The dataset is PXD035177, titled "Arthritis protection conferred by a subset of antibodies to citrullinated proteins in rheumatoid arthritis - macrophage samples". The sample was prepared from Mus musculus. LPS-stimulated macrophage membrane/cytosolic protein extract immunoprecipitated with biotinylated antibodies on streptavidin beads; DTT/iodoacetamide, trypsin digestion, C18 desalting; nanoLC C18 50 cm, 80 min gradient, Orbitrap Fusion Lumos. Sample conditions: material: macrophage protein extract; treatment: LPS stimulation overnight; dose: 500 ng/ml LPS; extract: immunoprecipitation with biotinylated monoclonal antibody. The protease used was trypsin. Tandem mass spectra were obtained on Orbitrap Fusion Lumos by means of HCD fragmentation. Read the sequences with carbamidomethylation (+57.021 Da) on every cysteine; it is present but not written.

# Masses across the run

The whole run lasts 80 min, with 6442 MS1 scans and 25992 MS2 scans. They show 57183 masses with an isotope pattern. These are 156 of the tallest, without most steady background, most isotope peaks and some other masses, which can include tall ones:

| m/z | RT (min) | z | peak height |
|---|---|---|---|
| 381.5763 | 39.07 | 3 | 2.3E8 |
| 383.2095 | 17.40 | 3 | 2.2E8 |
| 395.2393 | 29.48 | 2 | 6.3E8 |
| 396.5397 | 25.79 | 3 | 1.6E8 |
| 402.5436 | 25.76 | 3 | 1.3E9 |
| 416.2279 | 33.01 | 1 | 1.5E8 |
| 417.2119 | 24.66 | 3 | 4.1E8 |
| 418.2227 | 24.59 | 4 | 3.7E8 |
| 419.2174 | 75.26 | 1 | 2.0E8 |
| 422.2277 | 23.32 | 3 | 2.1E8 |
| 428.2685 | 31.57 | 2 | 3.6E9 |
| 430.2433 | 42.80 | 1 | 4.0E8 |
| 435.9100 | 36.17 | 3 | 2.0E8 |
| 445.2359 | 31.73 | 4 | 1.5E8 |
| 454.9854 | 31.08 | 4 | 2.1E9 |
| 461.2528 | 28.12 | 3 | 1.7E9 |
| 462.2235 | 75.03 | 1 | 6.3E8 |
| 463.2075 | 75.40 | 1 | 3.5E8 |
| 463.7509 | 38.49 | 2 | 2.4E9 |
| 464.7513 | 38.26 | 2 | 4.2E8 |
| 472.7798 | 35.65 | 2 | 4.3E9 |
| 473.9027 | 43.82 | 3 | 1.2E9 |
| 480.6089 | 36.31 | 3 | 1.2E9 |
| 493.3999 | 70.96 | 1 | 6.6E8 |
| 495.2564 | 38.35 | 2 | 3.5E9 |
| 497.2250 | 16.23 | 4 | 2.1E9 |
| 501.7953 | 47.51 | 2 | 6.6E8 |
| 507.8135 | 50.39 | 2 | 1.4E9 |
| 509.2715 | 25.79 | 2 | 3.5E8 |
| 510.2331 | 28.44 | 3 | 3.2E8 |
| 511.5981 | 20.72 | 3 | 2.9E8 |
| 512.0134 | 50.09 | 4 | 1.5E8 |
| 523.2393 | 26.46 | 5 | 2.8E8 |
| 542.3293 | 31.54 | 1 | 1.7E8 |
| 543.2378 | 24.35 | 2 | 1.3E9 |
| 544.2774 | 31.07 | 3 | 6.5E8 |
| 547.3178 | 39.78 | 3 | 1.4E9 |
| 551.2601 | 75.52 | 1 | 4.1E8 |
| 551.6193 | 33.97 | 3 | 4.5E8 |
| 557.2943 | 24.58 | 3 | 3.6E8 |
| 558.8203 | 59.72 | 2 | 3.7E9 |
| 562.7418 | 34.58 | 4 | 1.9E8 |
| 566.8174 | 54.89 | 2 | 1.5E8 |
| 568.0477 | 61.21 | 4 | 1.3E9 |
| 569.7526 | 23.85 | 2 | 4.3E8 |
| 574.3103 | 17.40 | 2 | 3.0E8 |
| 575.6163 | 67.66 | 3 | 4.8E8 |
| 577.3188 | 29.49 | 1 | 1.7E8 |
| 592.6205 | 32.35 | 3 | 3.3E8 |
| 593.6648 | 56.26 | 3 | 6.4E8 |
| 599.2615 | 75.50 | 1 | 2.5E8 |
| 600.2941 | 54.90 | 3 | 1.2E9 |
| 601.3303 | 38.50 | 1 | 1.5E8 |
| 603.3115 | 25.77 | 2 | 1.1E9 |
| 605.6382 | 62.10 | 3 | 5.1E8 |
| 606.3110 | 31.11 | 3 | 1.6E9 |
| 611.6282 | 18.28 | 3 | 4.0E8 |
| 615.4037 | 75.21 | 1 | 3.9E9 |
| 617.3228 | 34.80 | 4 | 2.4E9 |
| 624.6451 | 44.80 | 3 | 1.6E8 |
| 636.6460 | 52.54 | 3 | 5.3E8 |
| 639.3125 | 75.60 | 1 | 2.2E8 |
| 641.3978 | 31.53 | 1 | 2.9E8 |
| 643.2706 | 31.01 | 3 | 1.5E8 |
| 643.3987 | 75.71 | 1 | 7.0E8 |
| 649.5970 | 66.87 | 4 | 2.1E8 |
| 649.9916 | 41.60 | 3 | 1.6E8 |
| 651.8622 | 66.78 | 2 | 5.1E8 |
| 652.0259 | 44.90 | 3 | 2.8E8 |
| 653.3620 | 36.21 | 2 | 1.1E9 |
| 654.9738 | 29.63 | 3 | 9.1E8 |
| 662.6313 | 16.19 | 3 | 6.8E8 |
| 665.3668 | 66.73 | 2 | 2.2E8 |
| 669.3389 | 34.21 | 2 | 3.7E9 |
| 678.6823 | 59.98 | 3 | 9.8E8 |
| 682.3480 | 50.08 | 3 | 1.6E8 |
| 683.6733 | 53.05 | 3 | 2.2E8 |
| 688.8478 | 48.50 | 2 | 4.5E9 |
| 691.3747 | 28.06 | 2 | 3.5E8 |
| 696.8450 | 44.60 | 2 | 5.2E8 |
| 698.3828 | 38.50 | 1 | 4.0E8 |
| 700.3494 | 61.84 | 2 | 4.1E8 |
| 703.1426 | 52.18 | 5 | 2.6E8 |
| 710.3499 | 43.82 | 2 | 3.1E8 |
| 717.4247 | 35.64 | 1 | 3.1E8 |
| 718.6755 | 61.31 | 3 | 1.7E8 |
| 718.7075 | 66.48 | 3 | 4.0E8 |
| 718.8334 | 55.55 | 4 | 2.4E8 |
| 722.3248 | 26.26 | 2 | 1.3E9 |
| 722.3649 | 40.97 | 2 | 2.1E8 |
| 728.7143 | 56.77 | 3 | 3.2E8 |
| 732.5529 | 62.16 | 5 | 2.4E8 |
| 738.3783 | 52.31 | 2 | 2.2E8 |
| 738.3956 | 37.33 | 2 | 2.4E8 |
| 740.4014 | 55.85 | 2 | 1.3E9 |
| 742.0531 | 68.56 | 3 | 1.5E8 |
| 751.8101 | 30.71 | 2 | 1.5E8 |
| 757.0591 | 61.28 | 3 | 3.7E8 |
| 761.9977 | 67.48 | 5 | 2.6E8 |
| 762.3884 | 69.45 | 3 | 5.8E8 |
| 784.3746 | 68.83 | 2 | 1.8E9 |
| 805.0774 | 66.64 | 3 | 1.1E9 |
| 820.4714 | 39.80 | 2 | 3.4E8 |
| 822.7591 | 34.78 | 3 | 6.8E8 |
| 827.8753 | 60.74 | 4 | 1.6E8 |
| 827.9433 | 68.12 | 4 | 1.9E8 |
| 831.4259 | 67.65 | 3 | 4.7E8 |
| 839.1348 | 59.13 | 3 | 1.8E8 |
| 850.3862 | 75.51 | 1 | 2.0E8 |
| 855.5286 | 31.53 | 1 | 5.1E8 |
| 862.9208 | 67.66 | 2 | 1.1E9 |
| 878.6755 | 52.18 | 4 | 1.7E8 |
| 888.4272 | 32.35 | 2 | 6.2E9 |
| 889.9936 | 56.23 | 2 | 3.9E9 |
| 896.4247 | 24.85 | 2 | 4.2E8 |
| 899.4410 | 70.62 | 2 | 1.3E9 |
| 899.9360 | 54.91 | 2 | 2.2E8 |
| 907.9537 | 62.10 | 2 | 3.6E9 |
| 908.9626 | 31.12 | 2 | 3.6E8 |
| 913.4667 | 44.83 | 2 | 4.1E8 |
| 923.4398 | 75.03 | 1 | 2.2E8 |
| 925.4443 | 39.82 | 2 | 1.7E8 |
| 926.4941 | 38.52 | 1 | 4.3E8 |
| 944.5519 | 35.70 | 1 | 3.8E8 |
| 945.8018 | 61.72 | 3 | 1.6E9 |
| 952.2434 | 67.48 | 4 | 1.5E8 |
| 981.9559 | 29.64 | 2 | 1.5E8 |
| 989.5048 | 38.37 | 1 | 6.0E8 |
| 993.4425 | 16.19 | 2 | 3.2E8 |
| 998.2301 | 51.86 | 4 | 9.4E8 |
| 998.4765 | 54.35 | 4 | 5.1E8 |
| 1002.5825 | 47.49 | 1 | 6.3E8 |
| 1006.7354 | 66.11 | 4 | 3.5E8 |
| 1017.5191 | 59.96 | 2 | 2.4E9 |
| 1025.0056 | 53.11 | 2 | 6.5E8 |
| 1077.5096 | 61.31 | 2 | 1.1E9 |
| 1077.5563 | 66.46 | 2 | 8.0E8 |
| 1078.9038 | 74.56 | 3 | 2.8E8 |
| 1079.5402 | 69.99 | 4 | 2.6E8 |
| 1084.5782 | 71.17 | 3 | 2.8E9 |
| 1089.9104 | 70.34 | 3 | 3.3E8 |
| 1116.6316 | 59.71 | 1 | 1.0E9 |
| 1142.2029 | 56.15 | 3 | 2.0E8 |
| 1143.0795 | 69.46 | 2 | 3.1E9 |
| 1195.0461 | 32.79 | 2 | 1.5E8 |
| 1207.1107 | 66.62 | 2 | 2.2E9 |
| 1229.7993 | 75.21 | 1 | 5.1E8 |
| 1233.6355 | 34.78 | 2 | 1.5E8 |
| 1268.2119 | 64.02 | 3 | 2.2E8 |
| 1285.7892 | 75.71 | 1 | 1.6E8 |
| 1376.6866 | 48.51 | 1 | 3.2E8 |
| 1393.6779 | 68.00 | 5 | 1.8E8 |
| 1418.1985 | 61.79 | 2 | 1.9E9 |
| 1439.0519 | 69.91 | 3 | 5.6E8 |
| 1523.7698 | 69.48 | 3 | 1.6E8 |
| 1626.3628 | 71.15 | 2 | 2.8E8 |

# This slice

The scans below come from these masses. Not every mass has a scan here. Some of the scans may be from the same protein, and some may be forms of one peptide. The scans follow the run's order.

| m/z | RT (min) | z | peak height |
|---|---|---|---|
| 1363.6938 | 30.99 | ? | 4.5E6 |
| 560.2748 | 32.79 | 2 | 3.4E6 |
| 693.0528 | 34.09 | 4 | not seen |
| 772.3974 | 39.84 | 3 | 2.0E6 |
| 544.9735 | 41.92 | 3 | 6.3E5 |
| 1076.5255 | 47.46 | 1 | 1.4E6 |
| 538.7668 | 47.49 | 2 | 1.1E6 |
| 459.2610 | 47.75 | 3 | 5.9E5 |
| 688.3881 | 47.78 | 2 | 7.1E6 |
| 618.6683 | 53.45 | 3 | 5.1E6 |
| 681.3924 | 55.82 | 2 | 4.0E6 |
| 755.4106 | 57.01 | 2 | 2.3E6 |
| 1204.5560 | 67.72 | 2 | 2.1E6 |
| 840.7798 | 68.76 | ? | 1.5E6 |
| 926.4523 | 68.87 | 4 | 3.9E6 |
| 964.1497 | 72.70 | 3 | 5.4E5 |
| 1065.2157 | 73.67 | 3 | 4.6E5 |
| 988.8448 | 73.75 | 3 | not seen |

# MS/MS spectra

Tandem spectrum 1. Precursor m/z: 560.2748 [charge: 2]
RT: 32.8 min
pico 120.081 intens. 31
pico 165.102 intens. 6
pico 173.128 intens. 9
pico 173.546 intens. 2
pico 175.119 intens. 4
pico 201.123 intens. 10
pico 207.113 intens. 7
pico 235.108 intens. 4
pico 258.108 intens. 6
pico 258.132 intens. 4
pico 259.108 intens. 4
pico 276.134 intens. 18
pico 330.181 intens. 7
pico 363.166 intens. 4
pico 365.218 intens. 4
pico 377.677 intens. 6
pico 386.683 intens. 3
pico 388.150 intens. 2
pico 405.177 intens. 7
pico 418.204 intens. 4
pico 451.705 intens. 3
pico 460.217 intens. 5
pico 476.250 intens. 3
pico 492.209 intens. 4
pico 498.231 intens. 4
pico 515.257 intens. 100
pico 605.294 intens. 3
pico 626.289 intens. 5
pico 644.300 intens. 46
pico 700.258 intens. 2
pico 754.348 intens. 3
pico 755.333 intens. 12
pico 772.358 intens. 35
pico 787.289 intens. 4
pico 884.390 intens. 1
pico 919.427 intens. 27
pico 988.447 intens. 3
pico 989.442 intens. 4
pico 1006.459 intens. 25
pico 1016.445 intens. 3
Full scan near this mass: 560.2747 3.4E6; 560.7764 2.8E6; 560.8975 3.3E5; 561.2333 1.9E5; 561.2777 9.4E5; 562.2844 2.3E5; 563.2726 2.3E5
Putative IDs:
1) LSFQEPGGER (prob. 0.75)
2) ISFQEPGGER (prob. 0.25)
Source protein: 2'-5'-oligoadenylate synthase-like protein 1 (Oasl1, Q8VI94) (or a close relative)
Ions assigned for the leading candidate: 120.081 = imm. F, 173.128 = a2, 175.119 = y1, 201.123 = b2, 207.113 = internal SF-CO, 235.108 = internal SF, 258.108 = internal QE, 258.132 = y5²⁺, 276.134 = internal FQ, 330.181 = b3-H2O, 363.166 = internal SFQ, 377.677 = y7-H2O²⁺, 386.683 = y7²⁺, 405.177 = internal FQE, 418.204 = y4, 451.705 = y8-NH3²⁺, 460.217 = y8²⁺, 476.250 = b4, 492.209 = internal SFQE, 498.231 = y5-NH3, 515.257 = y5, 605.294 = b5, 626.289 = y6-H2O, 644.300 = y6, 754.348 = y7-H2O, 755.333 = y7-NH3, 772.358 = y7, 919.427 = y8, 988.447 = y9-H2O, 989.442 = y9-NH3, 1006.459 = y9

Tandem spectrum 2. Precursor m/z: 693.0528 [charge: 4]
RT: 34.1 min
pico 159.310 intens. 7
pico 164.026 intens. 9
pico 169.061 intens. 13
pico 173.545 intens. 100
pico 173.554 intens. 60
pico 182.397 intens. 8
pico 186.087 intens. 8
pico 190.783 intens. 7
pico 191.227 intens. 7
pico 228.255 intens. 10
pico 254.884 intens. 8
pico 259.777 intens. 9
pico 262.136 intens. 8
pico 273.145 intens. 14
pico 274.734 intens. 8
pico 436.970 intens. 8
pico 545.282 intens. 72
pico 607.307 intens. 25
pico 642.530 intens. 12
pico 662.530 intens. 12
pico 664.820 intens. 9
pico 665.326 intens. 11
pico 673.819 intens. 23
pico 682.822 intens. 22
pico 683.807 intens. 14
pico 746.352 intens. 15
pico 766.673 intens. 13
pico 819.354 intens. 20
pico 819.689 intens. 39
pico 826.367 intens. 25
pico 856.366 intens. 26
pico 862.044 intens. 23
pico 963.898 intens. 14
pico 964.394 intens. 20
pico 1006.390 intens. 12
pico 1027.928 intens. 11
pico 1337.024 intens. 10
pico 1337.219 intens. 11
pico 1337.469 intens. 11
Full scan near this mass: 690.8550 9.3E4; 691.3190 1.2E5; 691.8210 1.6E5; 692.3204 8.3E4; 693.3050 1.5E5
Putative IDs:
1) ANQCLKQDCCYDNRDSPVPSWR (prob. 0.90)
Source protein: 2'-5'-oligoadenylate synthase-like protein 1 (Oasl1, Q8VI94)
Ions assigned: 169.061 = b2-NH3, 186.087 = b2, 273.145 = y4²⁺, 545.282 = y4, 607.307 = y10²⁺, 664.820 = y11²⁺, 665.326 = y11²⁺ iso1, 746.352 = y12²⁺, 819.354 = y19³⁺, 819.689 = y19³⁺ iso1, 826.367 = y13²⁺, 862.044 = y20³⁺, 963.898 = y15²⁺, 964.394 = y15²⁺ iso1, 1006.390 = b16-NH3²⁺, 1027.928 = y16²⁺

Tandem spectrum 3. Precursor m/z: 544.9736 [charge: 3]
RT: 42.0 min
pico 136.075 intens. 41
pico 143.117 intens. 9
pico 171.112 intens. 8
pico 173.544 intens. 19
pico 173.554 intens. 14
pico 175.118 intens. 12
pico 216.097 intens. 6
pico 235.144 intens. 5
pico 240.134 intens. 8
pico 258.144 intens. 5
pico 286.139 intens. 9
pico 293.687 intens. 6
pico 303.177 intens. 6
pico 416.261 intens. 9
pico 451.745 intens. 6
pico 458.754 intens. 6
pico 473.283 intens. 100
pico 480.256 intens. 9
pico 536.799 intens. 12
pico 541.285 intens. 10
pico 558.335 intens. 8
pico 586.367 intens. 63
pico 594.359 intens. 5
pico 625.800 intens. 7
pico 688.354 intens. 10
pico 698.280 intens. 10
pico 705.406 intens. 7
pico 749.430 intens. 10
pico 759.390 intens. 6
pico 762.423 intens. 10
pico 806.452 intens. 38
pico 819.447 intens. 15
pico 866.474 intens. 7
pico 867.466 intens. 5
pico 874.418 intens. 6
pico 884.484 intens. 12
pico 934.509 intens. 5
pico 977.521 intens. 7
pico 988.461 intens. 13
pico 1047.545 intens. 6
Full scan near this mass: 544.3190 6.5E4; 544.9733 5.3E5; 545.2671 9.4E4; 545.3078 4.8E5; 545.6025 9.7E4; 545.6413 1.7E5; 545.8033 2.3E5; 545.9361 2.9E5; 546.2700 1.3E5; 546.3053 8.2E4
Putative IDs:
1) EKIQLSQGYLGLQR (prob. 0.99)
Source protein: 2'-5'-oligoadenylate synthase-like protein 1 (Oasl1, Q8VI94)
Ions assigned: 136.075 = imm. Y, 175.118 = y1, 216.097 = internal SQ, 240.134 = b2-H2O, 258.144 = b2, 293.687 = y5²⁺, 303.177 = y2, 416.261 = y3, 473.283 = y4, 586.367 = y5, 594.359 = b5-H2O, 749.430 = y6, 806.452 = y7, 866.474 = b8-H2O, 884.484 = b8, 934.509 = y8, 1047.545 = b9
Further peaks fit a co-eluting peptide: LGDVYVNDAFGTAHR, 3+, precursor 545.60. Ions: 171.112 = b2, 286.139 = b3, 541.285 = y5, 688.354 = y6, 759.390 = y7, 874.418 = y8, 988.461 = y9

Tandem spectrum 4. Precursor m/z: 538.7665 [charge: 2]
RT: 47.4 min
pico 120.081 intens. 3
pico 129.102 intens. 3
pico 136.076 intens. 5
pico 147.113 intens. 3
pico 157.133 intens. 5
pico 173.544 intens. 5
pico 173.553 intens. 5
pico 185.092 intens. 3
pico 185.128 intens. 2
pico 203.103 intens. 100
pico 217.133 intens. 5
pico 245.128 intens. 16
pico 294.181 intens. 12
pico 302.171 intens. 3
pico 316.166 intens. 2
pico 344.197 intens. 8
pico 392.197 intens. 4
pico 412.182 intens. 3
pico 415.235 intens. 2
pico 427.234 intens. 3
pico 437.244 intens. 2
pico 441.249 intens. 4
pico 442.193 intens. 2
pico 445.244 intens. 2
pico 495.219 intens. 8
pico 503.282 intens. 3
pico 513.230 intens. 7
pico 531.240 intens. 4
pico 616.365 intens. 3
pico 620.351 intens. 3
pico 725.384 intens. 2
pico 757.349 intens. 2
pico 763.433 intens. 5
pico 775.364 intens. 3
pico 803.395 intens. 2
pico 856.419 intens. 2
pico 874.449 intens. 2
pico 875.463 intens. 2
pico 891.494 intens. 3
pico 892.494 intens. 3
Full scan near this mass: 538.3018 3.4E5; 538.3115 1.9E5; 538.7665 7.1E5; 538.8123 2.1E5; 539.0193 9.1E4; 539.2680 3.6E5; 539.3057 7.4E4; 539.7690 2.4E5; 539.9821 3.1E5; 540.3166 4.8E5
Putative IDs:
1) TTEGAAPFVPS (prob. 0.90)
Source protein: 2'-5'-oligoadenylate synthase-like protein 1 (Oasl1, Q8VI94)
Ions assigned: 120.081 = imm. F, 185.092 = b2-H2O, 203.103 = b2, 217.133 = internal PF-CO, 245.128 = internal PF, 302.171 = y3, 316.166 = internal APF, 344.197 = internal PFV, 415.235 = internal APFV, 441.249 = internal PFVP, 442.193 = b5-H2O, 513.230 = b6-H2O, 531.240 = b6, 757.349 = b8-H2O, 775.364 = b8, 856.419 = b9-H2O
Further peaks fit a co-eluting peptide: ALQFLEQVK, 2+, precursor 538.31. Ions: 147.113 = y1, 185.128 = b2, 503.282 = y4, 616.365 = y5, 763.433 = y6, 891.494 = y7

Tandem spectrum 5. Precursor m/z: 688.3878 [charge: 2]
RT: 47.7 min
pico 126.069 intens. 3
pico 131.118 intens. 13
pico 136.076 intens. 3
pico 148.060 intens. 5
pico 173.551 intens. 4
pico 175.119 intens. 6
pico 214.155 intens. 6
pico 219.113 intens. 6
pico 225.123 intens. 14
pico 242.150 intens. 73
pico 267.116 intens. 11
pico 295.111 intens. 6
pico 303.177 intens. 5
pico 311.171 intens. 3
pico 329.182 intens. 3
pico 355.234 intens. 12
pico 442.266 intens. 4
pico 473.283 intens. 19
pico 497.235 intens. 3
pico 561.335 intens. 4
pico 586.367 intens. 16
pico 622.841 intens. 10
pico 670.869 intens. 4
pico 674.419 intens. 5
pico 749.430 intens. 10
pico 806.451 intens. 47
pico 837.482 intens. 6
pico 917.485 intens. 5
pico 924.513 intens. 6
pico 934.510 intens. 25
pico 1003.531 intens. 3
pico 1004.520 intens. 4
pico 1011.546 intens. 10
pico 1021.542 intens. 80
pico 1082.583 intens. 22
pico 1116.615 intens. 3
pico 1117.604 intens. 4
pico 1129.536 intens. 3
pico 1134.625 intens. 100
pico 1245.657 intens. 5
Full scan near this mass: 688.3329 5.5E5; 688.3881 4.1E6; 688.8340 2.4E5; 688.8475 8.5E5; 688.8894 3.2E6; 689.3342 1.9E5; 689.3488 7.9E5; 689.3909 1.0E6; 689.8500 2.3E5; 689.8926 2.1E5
Against scan 3, the neutral mass is about 257.14 Da lighter. The peaks in common include scan 3's y1, y2, y4, y5, y6, y7 and y8.
Putative IDs:
1) IQLSQGYLGLQR (prob. 0.99)
Source protein: 2'-5'-oligoadenylate synthase-like protein 1 (Oasl1, Q8VI94)
Ions assigned: 136.076 = imm. Y, 175.119 = y1, 214.155 = a2, 225.123 = b2-NH3, 242.150 = b2, 303.177 = y2, 311.171 = internal QLS-H2O, 329.182 = internal QLS, 355.234 = b3, 442.266 = b4, 473.283 = y4, 586.367 = y5, 622.841 = y11-H2O²⁺, 749.430 = y6, 806.451 = y7, 917.485 = y8-NH3, 934.510 = y8, 1003.531 = y9-H2O, 1004.520 = y9-NH3, 1021.542 = y9, 1116.615 = y10-H2O, 1117.604 = y10-NH3, 1134.625 = y10, 1245.657 = y11-NH3
Further peaks fit a co-eluting peptide: YMASSYLTLTAR, 2+, precursor 688.85. Ions: 295.111 = b2, 561.335 = y5, 674.419 = y6, 837.482 = y7, 924.513 = y8, 1011.546 = y9, 1082.583 = y10

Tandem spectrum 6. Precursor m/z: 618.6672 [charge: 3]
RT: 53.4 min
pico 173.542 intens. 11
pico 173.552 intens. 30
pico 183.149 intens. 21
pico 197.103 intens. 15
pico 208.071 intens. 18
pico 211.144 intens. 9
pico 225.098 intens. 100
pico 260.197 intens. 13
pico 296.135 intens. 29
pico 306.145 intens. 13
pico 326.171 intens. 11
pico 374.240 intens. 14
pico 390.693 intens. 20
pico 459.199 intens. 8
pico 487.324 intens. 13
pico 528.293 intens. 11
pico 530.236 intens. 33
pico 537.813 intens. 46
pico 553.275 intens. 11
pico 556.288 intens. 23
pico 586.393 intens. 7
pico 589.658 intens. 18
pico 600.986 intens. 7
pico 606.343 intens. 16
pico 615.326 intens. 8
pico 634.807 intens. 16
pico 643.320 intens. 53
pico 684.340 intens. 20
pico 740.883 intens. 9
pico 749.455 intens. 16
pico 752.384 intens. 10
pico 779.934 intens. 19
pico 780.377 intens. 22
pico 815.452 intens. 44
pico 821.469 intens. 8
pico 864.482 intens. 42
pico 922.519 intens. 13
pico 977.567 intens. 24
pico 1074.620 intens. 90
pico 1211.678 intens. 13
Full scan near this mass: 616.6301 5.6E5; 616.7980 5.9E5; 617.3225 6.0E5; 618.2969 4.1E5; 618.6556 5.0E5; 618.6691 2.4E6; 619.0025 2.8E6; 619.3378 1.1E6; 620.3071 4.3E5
Putative IDs:
1) SHAYAIHPLDYVLNLK (prob. 0.99)
Source protein: 2'-5'-oligoadenylate synthase-like protein 1 (Oasl1, Q8VI94)
Ions assigned: 183.149 = internal PL-CO, 197.103 = a2, 211.144 = internal PL, 225.098 = b2, 260.197 = y2, 296.135 = b3, 306.145 = internal AYA, 326.171 = internal PLD, 374.240 = y3, 390.693 = b7²⁺, 459.199 = b4, 487.324 = y4, 530.236 = b5, 537.813 = y9²⁺, 553.275 = b10²⁺, 586.393 = y5, 589.658 = y15³⁺, 606.343 = y10²⁺, 615.326 = a6, 634.807 = b11²⁺, 643.320 = b6, 684.340 = b12²⁺, 740.883 = b13²⁺, 749.455 = y6, 752.384 = a7, 779.934 = y13²⁺, 780.377 = b7, 815.452 = y14²⁺, 864.482 = y7, 977.567 = y8, 1074.620 = y9, 1211.678 = y10

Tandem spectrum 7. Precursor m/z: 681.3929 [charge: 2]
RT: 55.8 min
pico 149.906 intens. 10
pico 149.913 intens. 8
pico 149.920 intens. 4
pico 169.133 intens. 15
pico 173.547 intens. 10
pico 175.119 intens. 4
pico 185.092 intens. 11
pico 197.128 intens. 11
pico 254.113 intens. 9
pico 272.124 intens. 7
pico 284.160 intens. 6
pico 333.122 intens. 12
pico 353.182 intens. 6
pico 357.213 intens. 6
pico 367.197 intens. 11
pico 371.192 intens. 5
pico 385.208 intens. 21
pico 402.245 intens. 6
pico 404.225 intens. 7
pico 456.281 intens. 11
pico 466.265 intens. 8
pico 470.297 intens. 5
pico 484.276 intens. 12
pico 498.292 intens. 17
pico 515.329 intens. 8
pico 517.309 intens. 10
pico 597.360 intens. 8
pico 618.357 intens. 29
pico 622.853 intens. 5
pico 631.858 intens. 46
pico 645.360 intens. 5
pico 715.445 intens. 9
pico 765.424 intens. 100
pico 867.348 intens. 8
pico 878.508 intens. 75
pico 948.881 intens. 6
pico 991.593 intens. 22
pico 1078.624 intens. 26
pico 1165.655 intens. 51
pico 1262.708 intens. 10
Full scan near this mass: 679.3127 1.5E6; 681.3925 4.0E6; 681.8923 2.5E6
Putative IDs:
1) VPSSLIFTIQTR (prob. 0.99)
Source protein: 2'-5'-oligoadenylate synthase-like protein 1 (Oasl1, Q8VI94)
Ions assigned: 169.133 = a2, 175.119 = y1, 185.092 = internal PS, 197.128 = b2, 254.113 = internal PSS-H2O, 272.124 = internal PSS, 284.160 = b3, 353.182 = b4-H2O, 371.192 = b4, 385.208 = internal PSSL, 404.225 = y3, 456.281 = a5, 466.265 = b5-H2O, 484.276 = b5, 498.292 = internal PSSLI, 517.309 = y4, 597.360 = b6, 618.357 = y5, 622.853 = y11-H2O²⁺, 631.858 = y11²⁺, 645.360 = internal PSSLIF, 765.424 = y6, 878.508 = y7, 991.593 = y8, 1078.624 = y9, 1165.655 = y10, 1262.708 = y11

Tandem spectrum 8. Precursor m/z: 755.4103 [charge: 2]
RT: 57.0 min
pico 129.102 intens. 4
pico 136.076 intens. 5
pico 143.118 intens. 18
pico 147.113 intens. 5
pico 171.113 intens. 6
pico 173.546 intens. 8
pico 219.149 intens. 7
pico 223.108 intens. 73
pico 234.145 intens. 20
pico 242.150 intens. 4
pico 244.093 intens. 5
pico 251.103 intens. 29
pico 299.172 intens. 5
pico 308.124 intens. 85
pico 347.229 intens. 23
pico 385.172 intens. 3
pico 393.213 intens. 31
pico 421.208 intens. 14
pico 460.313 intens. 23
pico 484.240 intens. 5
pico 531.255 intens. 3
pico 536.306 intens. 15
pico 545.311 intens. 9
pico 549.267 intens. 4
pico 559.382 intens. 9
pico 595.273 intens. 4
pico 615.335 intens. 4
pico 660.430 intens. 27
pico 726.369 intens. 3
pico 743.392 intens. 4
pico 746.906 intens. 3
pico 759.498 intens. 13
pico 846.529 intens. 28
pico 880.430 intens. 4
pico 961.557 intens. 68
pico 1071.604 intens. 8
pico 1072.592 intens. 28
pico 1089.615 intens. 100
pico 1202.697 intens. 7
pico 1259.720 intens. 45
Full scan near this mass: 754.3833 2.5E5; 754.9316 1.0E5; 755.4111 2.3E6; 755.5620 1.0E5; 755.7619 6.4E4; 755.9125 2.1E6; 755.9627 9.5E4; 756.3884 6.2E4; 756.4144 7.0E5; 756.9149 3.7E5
Putative IDs:
1) SYGIQDSVTVILSK (prob. 0.99)
Source protein: 2'-5'-oligoadenylate synthase-like protein 1 (Oasl1, Q8VI94)
Ions assigned: 129.102 = y1-H2O, 136.076 = imm. Y, 143.118 = internal GI-CO, 147.113 = y1, 171.113 = internal GI, 223.108 = a2, 234.145 = y2, 242.150 = internal IQ, 244.093 = internal QD, 251.103 = b2, 299.172 = internal GIQ, 308.124 = b3, 347.229 = y3, 393.213 = a4, 421.208 = b4, 460.313 = y4, 531.255 = b5-H2O, 536.306 = y10-H2O²⁺, 545.311 = y10²⁺, 549.267 = b5, 559.382 = y5, 660.430 = y6, 759.498 = y7, 846.529 = y8, 961.557 = y9, 1071.604 = y10-H2O, 1072.592 = y10-NH3, 1089.615 = y10, 1202.697 = y11, 1259.720 = y12

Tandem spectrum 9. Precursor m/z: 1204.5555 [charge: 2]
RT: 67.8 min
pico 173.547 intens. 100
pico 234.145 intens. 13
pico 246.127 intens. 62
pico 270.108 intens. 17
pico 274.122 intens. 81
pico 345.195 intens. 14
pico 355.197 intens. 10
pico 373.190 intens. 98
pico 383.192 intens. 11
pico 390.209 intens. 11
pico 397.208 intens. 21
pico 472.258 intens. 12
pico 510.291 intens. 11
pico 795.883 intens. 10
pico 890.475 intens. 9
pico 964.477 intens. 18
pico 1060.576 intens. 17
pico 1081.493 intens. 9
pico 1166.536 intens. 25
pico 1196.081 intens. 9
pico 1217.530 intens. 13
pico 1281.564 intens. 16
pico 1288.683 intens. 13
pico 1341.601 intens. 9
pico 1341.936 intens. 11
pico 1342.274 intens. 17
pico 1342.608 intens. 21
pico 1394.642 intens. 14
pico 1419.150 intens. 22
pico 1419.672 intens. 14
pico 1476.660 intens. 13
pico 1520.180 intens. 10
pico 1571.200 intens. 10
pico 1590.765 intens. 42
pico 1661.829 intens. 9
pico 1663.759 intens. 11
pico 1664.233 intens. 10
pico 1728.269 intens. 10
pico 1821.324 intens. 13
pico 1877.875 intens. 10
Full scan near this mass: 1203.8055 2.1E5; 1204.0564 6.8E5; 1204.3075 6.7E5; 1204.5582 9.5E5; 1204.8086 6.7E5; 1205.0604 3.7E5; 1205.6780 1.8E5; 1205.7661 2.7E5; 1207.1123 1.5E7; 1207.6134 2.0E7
Putative IDs:
1) MYYCQELMDLGLSNLSVTNR selected as M+1 (prob. 0.75)
Source protein: 2'-5'-oligoadenylate synthase-like protein 1 (Oasl1, Q8VI94), if the peptide is right
Ions assigned: 390.209 = y3, 890.475 = y8, 1060.576 = y10, 1288.683 = y12

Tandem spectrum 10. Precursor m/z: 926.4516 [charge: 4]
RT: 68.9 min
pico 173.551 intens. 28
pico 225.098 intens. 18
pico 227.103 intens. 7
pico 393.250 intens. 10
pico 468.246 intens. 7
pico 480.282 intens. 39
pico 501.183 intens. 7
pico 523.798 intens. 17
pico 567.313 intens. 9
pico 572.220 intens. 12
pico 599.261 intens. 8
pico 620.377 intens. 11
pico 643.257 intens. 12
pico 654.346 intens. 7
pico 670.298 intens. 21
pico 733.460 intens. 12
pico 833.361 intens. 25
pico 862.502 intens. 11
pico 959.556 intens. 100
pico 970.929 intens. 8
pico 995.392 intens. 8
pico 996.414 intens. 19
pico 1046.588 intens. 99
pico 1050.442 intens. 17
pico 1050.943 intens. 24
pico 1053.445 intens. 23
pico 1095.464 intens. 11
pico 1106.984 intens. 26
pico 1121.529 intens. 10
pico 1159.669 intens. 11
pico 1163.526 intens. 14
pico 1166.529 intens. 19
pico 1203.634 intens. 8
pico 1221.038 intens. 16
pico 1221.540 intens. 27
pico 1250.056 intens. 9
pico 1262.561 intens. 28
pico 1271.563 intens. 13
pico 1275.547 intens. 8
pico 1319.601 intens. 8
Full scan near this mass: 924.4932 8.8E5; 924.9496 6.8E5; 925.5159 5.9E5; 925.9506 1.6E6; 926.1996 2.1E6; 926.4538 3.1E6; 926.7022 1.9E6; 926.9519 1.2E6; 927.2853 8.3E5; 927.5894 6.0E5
Putative IDs:
1) SHCTLAYYGIFCDTHICLLDTISPEIQVFVK selected as M+2 (prob. 0.99)
Source protein: 2'-5'-oligoadenylate synthase-like protein 1 (Oasl1, Q8VI94)
Ions assigned: 225.098 = b2, 227.103 = internal PE, 393.250 = y3, 468.246 = internal PEIQ, 480.282 = y8²⁺, 523.798 = y9²⁺, 567.313 = internal PEIQV, 599.261 = b5, 620.377 = y5, 670.298 = b6, 733.460 = y6, 833.361 = b7, 862.502 = y7, 959.556 = y8, 1046.588 = y9, 1050.442 = b17²⁺, 1050.943 = b17²⁺ iso1, 1053.445 = b9, 1106.984 = b18²⁺, 1159.669 = y10, 1163.526 = b19²⁺, 1166.529 = b10, 1221.038 = b20²⁺, 1221.540 = b20²⁺ iso1, 1262.561 = b21-H2O²⁺, 1271.563 = b21²⁺

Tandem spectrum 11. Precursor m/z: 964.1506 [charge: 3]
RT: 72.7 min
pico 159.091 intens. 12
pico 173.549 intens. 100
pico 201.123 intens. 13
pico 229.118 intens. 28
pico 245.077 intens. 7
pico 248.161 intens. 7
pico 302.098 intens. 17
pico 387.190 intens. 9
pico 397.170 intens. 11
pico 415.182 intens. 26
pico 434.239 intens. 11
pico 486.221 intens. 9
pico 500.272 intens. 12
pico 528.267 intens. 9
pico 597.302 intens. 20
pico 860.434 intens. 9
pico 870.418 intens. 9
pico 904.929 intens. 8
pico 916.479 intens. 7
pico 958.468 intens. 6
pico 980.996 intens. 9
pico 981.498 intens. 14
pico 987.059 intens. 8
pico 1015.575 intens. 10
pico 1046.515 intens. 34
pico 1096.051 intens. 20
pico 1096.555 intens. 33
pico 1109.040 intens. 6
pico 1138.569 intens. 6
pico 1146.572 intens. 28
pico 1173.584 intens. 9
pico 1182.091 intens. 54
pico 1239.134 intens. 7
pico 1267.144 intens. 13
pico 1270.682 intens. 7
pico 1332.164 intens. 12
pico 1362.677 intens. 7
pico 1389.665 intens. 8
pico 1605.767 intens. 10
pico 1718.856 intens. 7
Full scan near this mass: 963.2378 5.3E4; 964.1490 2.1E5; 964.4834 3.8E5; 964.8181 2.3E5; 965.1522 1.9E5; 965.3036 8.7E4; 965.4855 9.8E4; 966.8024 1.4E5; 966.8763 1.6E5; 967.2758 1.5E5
Putative IDs:
1) LDEGLATVMELLQDHELLCIYWTK (prob. 0.99)
Source protein: 2'-5'-oligoadenylate synthase-like protein 1 (Oasl1, Q8VI94)
Ions assigned: 159.091 = imm. W, 201.123 = a2, 229.118 = b2, 245.077 = internal DE, 248.161 = y2, 302.098 = internal DEG, 387.190 = a4, 397.170 = b4-H2O, 415.182 = b4, 434.239 = y3, 500.272 = a5, 528.267 = b5, 597.302 = y4, 870.418 = y6, 916.479 = y14²⁺, 958.468 = parent-NH3³⁺, 980.996 = y15²⁺, 981.498 = y15²⁺ iso1, 1046.515 = y16²⁺, 1096.051 = y17²⁺, 1096.555 = y17²⁺ iso1, 1138.569 = b20-H2O²⁺, 1146.572 = y18²⁺, 1173.584 = y19-NH3²⁺, 1182.091 = y19²⁺, 1267.144 = y21²⁺, 1362.677 = y10, 1605.767 = y12, 1718.856 = y13

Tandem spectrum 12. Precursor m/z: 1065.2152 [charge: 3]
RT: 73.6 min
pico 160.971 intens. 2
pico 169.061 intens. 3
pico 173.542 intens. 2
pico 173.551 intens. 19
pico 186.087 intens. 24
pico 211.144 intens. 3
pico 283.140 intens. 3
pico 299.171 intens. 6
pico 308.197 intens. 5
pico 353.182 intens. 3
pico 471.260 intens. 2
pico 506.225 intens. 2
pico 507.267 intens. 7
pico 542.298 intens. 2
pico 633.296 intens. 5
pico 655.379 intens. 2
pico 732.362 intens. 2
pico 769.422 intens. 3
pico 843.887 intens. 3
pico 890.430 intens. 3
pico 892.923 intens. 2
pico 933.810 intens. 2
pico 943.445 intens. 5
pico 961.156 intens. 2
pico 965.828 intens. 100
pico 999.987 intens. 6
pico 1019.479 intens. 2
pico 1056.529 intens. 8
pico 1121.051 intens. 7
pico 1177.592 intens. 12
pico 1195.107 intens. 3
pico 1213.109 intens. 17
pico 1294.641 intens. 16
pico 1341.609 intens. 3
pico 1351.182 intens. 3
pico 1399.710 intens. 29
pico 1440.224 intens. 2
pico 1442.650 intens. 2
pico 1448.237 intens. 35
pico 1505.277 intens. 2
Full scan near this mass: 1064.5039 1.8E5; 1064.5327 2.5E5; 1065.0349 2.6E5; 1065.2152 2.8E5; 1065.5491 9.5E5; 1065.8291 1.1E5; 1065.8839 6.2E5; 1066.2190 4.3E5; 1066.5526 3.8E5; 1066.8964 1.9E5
Putative IDs:
1) ANLPPLYALELLTVYAWEAGTREDANFR (prob. 0.99)
Source protein: 2'-5'-oligoadenylate synthase-like protein 1 (Oasl1, Q8VI94)
Ions assigned: 169.061 = b2-NH3, 186.087 = b2, 211.144 = internal LP, 299.171 = b3, 308.197 = internal LPP, 471.260 = internal PPLY, 507.267 = y4, 542.298 = internal PPLYA, 633.296 = y11²⁺, 655.379 = internal PPLYAL, 769.422 = b7, 892.923 = y15²⁺, 943.445 = y16²⁺, 965.828 = y25³⁺, 999.987 = y17²⁺, 1056.529 = y18²⁺, 1121.051 = y19²⁺, 1177.592 = y20²⁺, 1213.109 = y21²⁺, 1294.641 = y22²⁺, 1351.182 = y23²⁺, 1399.710 = y24²⁺, 1448.237 = y25²⁺

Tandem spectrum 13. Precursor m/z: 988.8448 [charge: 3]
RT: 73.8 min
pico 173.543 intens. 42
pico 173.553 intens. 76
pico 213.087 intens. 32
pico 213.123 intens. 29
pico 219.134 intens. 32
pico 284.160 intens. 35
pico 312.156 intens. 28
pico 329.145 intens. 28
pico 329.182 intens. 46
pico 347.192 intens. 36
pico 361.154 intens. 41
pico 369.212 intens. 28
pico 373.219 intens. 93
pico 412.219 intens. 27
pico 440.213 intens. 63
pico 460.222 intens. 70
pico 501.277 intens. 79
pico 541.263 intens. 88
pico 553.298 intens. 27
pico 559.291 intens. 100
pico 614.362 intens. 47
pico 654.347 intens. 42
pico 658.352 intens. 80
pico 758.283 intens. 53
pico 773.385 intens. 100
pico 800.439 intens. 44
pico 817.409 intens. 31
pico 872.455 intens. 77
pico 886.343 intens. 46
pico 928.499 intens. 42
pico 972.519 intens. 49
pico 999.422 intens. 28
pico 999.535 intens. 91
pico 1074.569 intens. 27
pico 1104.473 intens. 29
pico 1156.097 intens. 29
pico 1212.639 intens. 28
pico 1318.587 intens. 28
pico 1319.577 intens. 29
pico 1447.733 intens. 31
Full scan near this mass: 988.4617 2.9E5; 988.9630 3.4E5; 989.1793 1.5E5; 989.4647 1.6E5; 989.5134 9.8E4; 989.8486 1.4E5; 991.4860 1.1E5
Putative IDs:
1) (ac)-AVAQELYGFPASKLDSFVAQWLQPTR (prob. 0.99)
Source protein: 2'-5'-oligoadenylate synthase-like protein 1 (Oasl1, Q8VI94)
Ions assigned: 213.123 = b2, 284.160 = b3, 329.145 = internal AQE, 373.219 = y3, 412.219 = b4, 501.277 = y4, 541.263 = b5, 614.362 = y5, 654.347 = b6, 800.439 = y6, 817.409 = b7, 928.499 = y7, 972.519 = y17²⁺, 999.535 = y8, 1074.569 = y19²⁺, 1156.097 = y20²⁺, 1212.639 = y21²⁺, 1447.733 = y12

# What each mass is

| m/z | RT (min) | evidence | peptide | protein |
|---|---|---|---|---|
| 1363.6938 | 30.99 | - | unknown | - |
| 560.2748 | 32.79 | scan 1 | LSFQEPGGER (I or L uncertain) | Oasl1 (or a close relative) |
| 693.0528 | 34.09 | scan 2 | ANQCLKQDCCYDNRDSPVPSWR | Oasl1 |
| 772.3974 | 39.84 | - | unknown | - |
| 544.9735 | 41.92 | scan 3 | EKIQLSQGYLGLQR | Oasl1 |
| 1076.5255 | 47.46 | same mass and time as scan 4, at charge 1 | TTEGAAPFVPS | Oasl1 |
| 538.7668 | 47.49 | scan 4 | TTEGAAPFVPS | Oasl1 |
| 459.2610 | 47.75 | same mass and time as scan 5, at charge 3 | IQLSQGYLGLQR | Oasl1 |
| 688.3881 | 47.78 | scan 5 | IQLSQGYLGLQR | Oasl1 |
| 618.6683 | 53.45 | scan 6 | SHAYAIHPLDYVLNLK | Oasl1 |
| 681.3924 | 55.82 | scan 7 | VPSSLIFTIQTR | Oasl1 |
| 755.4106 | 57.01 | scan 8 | SYGIQDSVTVILSK | Oasl1 |
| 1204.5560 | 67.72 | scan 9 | MYYCQELMDLGLSNLSVTNR selected as M+1 (uncertain) | Oasl1, if the peptide is right |
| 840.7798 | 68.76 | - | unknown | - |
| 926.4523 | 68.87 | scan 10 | SHCTLAYYGIFCDTHICLLDTISPEIQVFVK selected as M+2 | Oasl1 |
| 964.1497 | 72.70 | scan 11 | LDEGLATVMELLQDHELLCIYWTK | Oasl1 |
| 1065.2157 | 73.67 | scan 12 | ANLPPLYALELLTVYAWEAGTREDANFR | Oasl1 |
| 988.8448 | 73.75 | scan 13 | (ac)-AVAQELYGFPASKLDSFVAQWLQPTR | Oasl1 |

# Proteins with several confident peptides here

- Scans 1, 2, 3, 4, 5, 6, 7, 8, 10, 11, 12 and 13: 12 peptides of 2'-5'-oligoadenylate synthase-like protein 1 (Oasl1, Q8VI94). These scans cover residues 2-27, 132-143, 224-275, 322-343, 377-400, 405-435, 441-456 and 487-511 of its 511 residues. 1 of the peptides could also come from a close relative. Scan 9 may belong here too.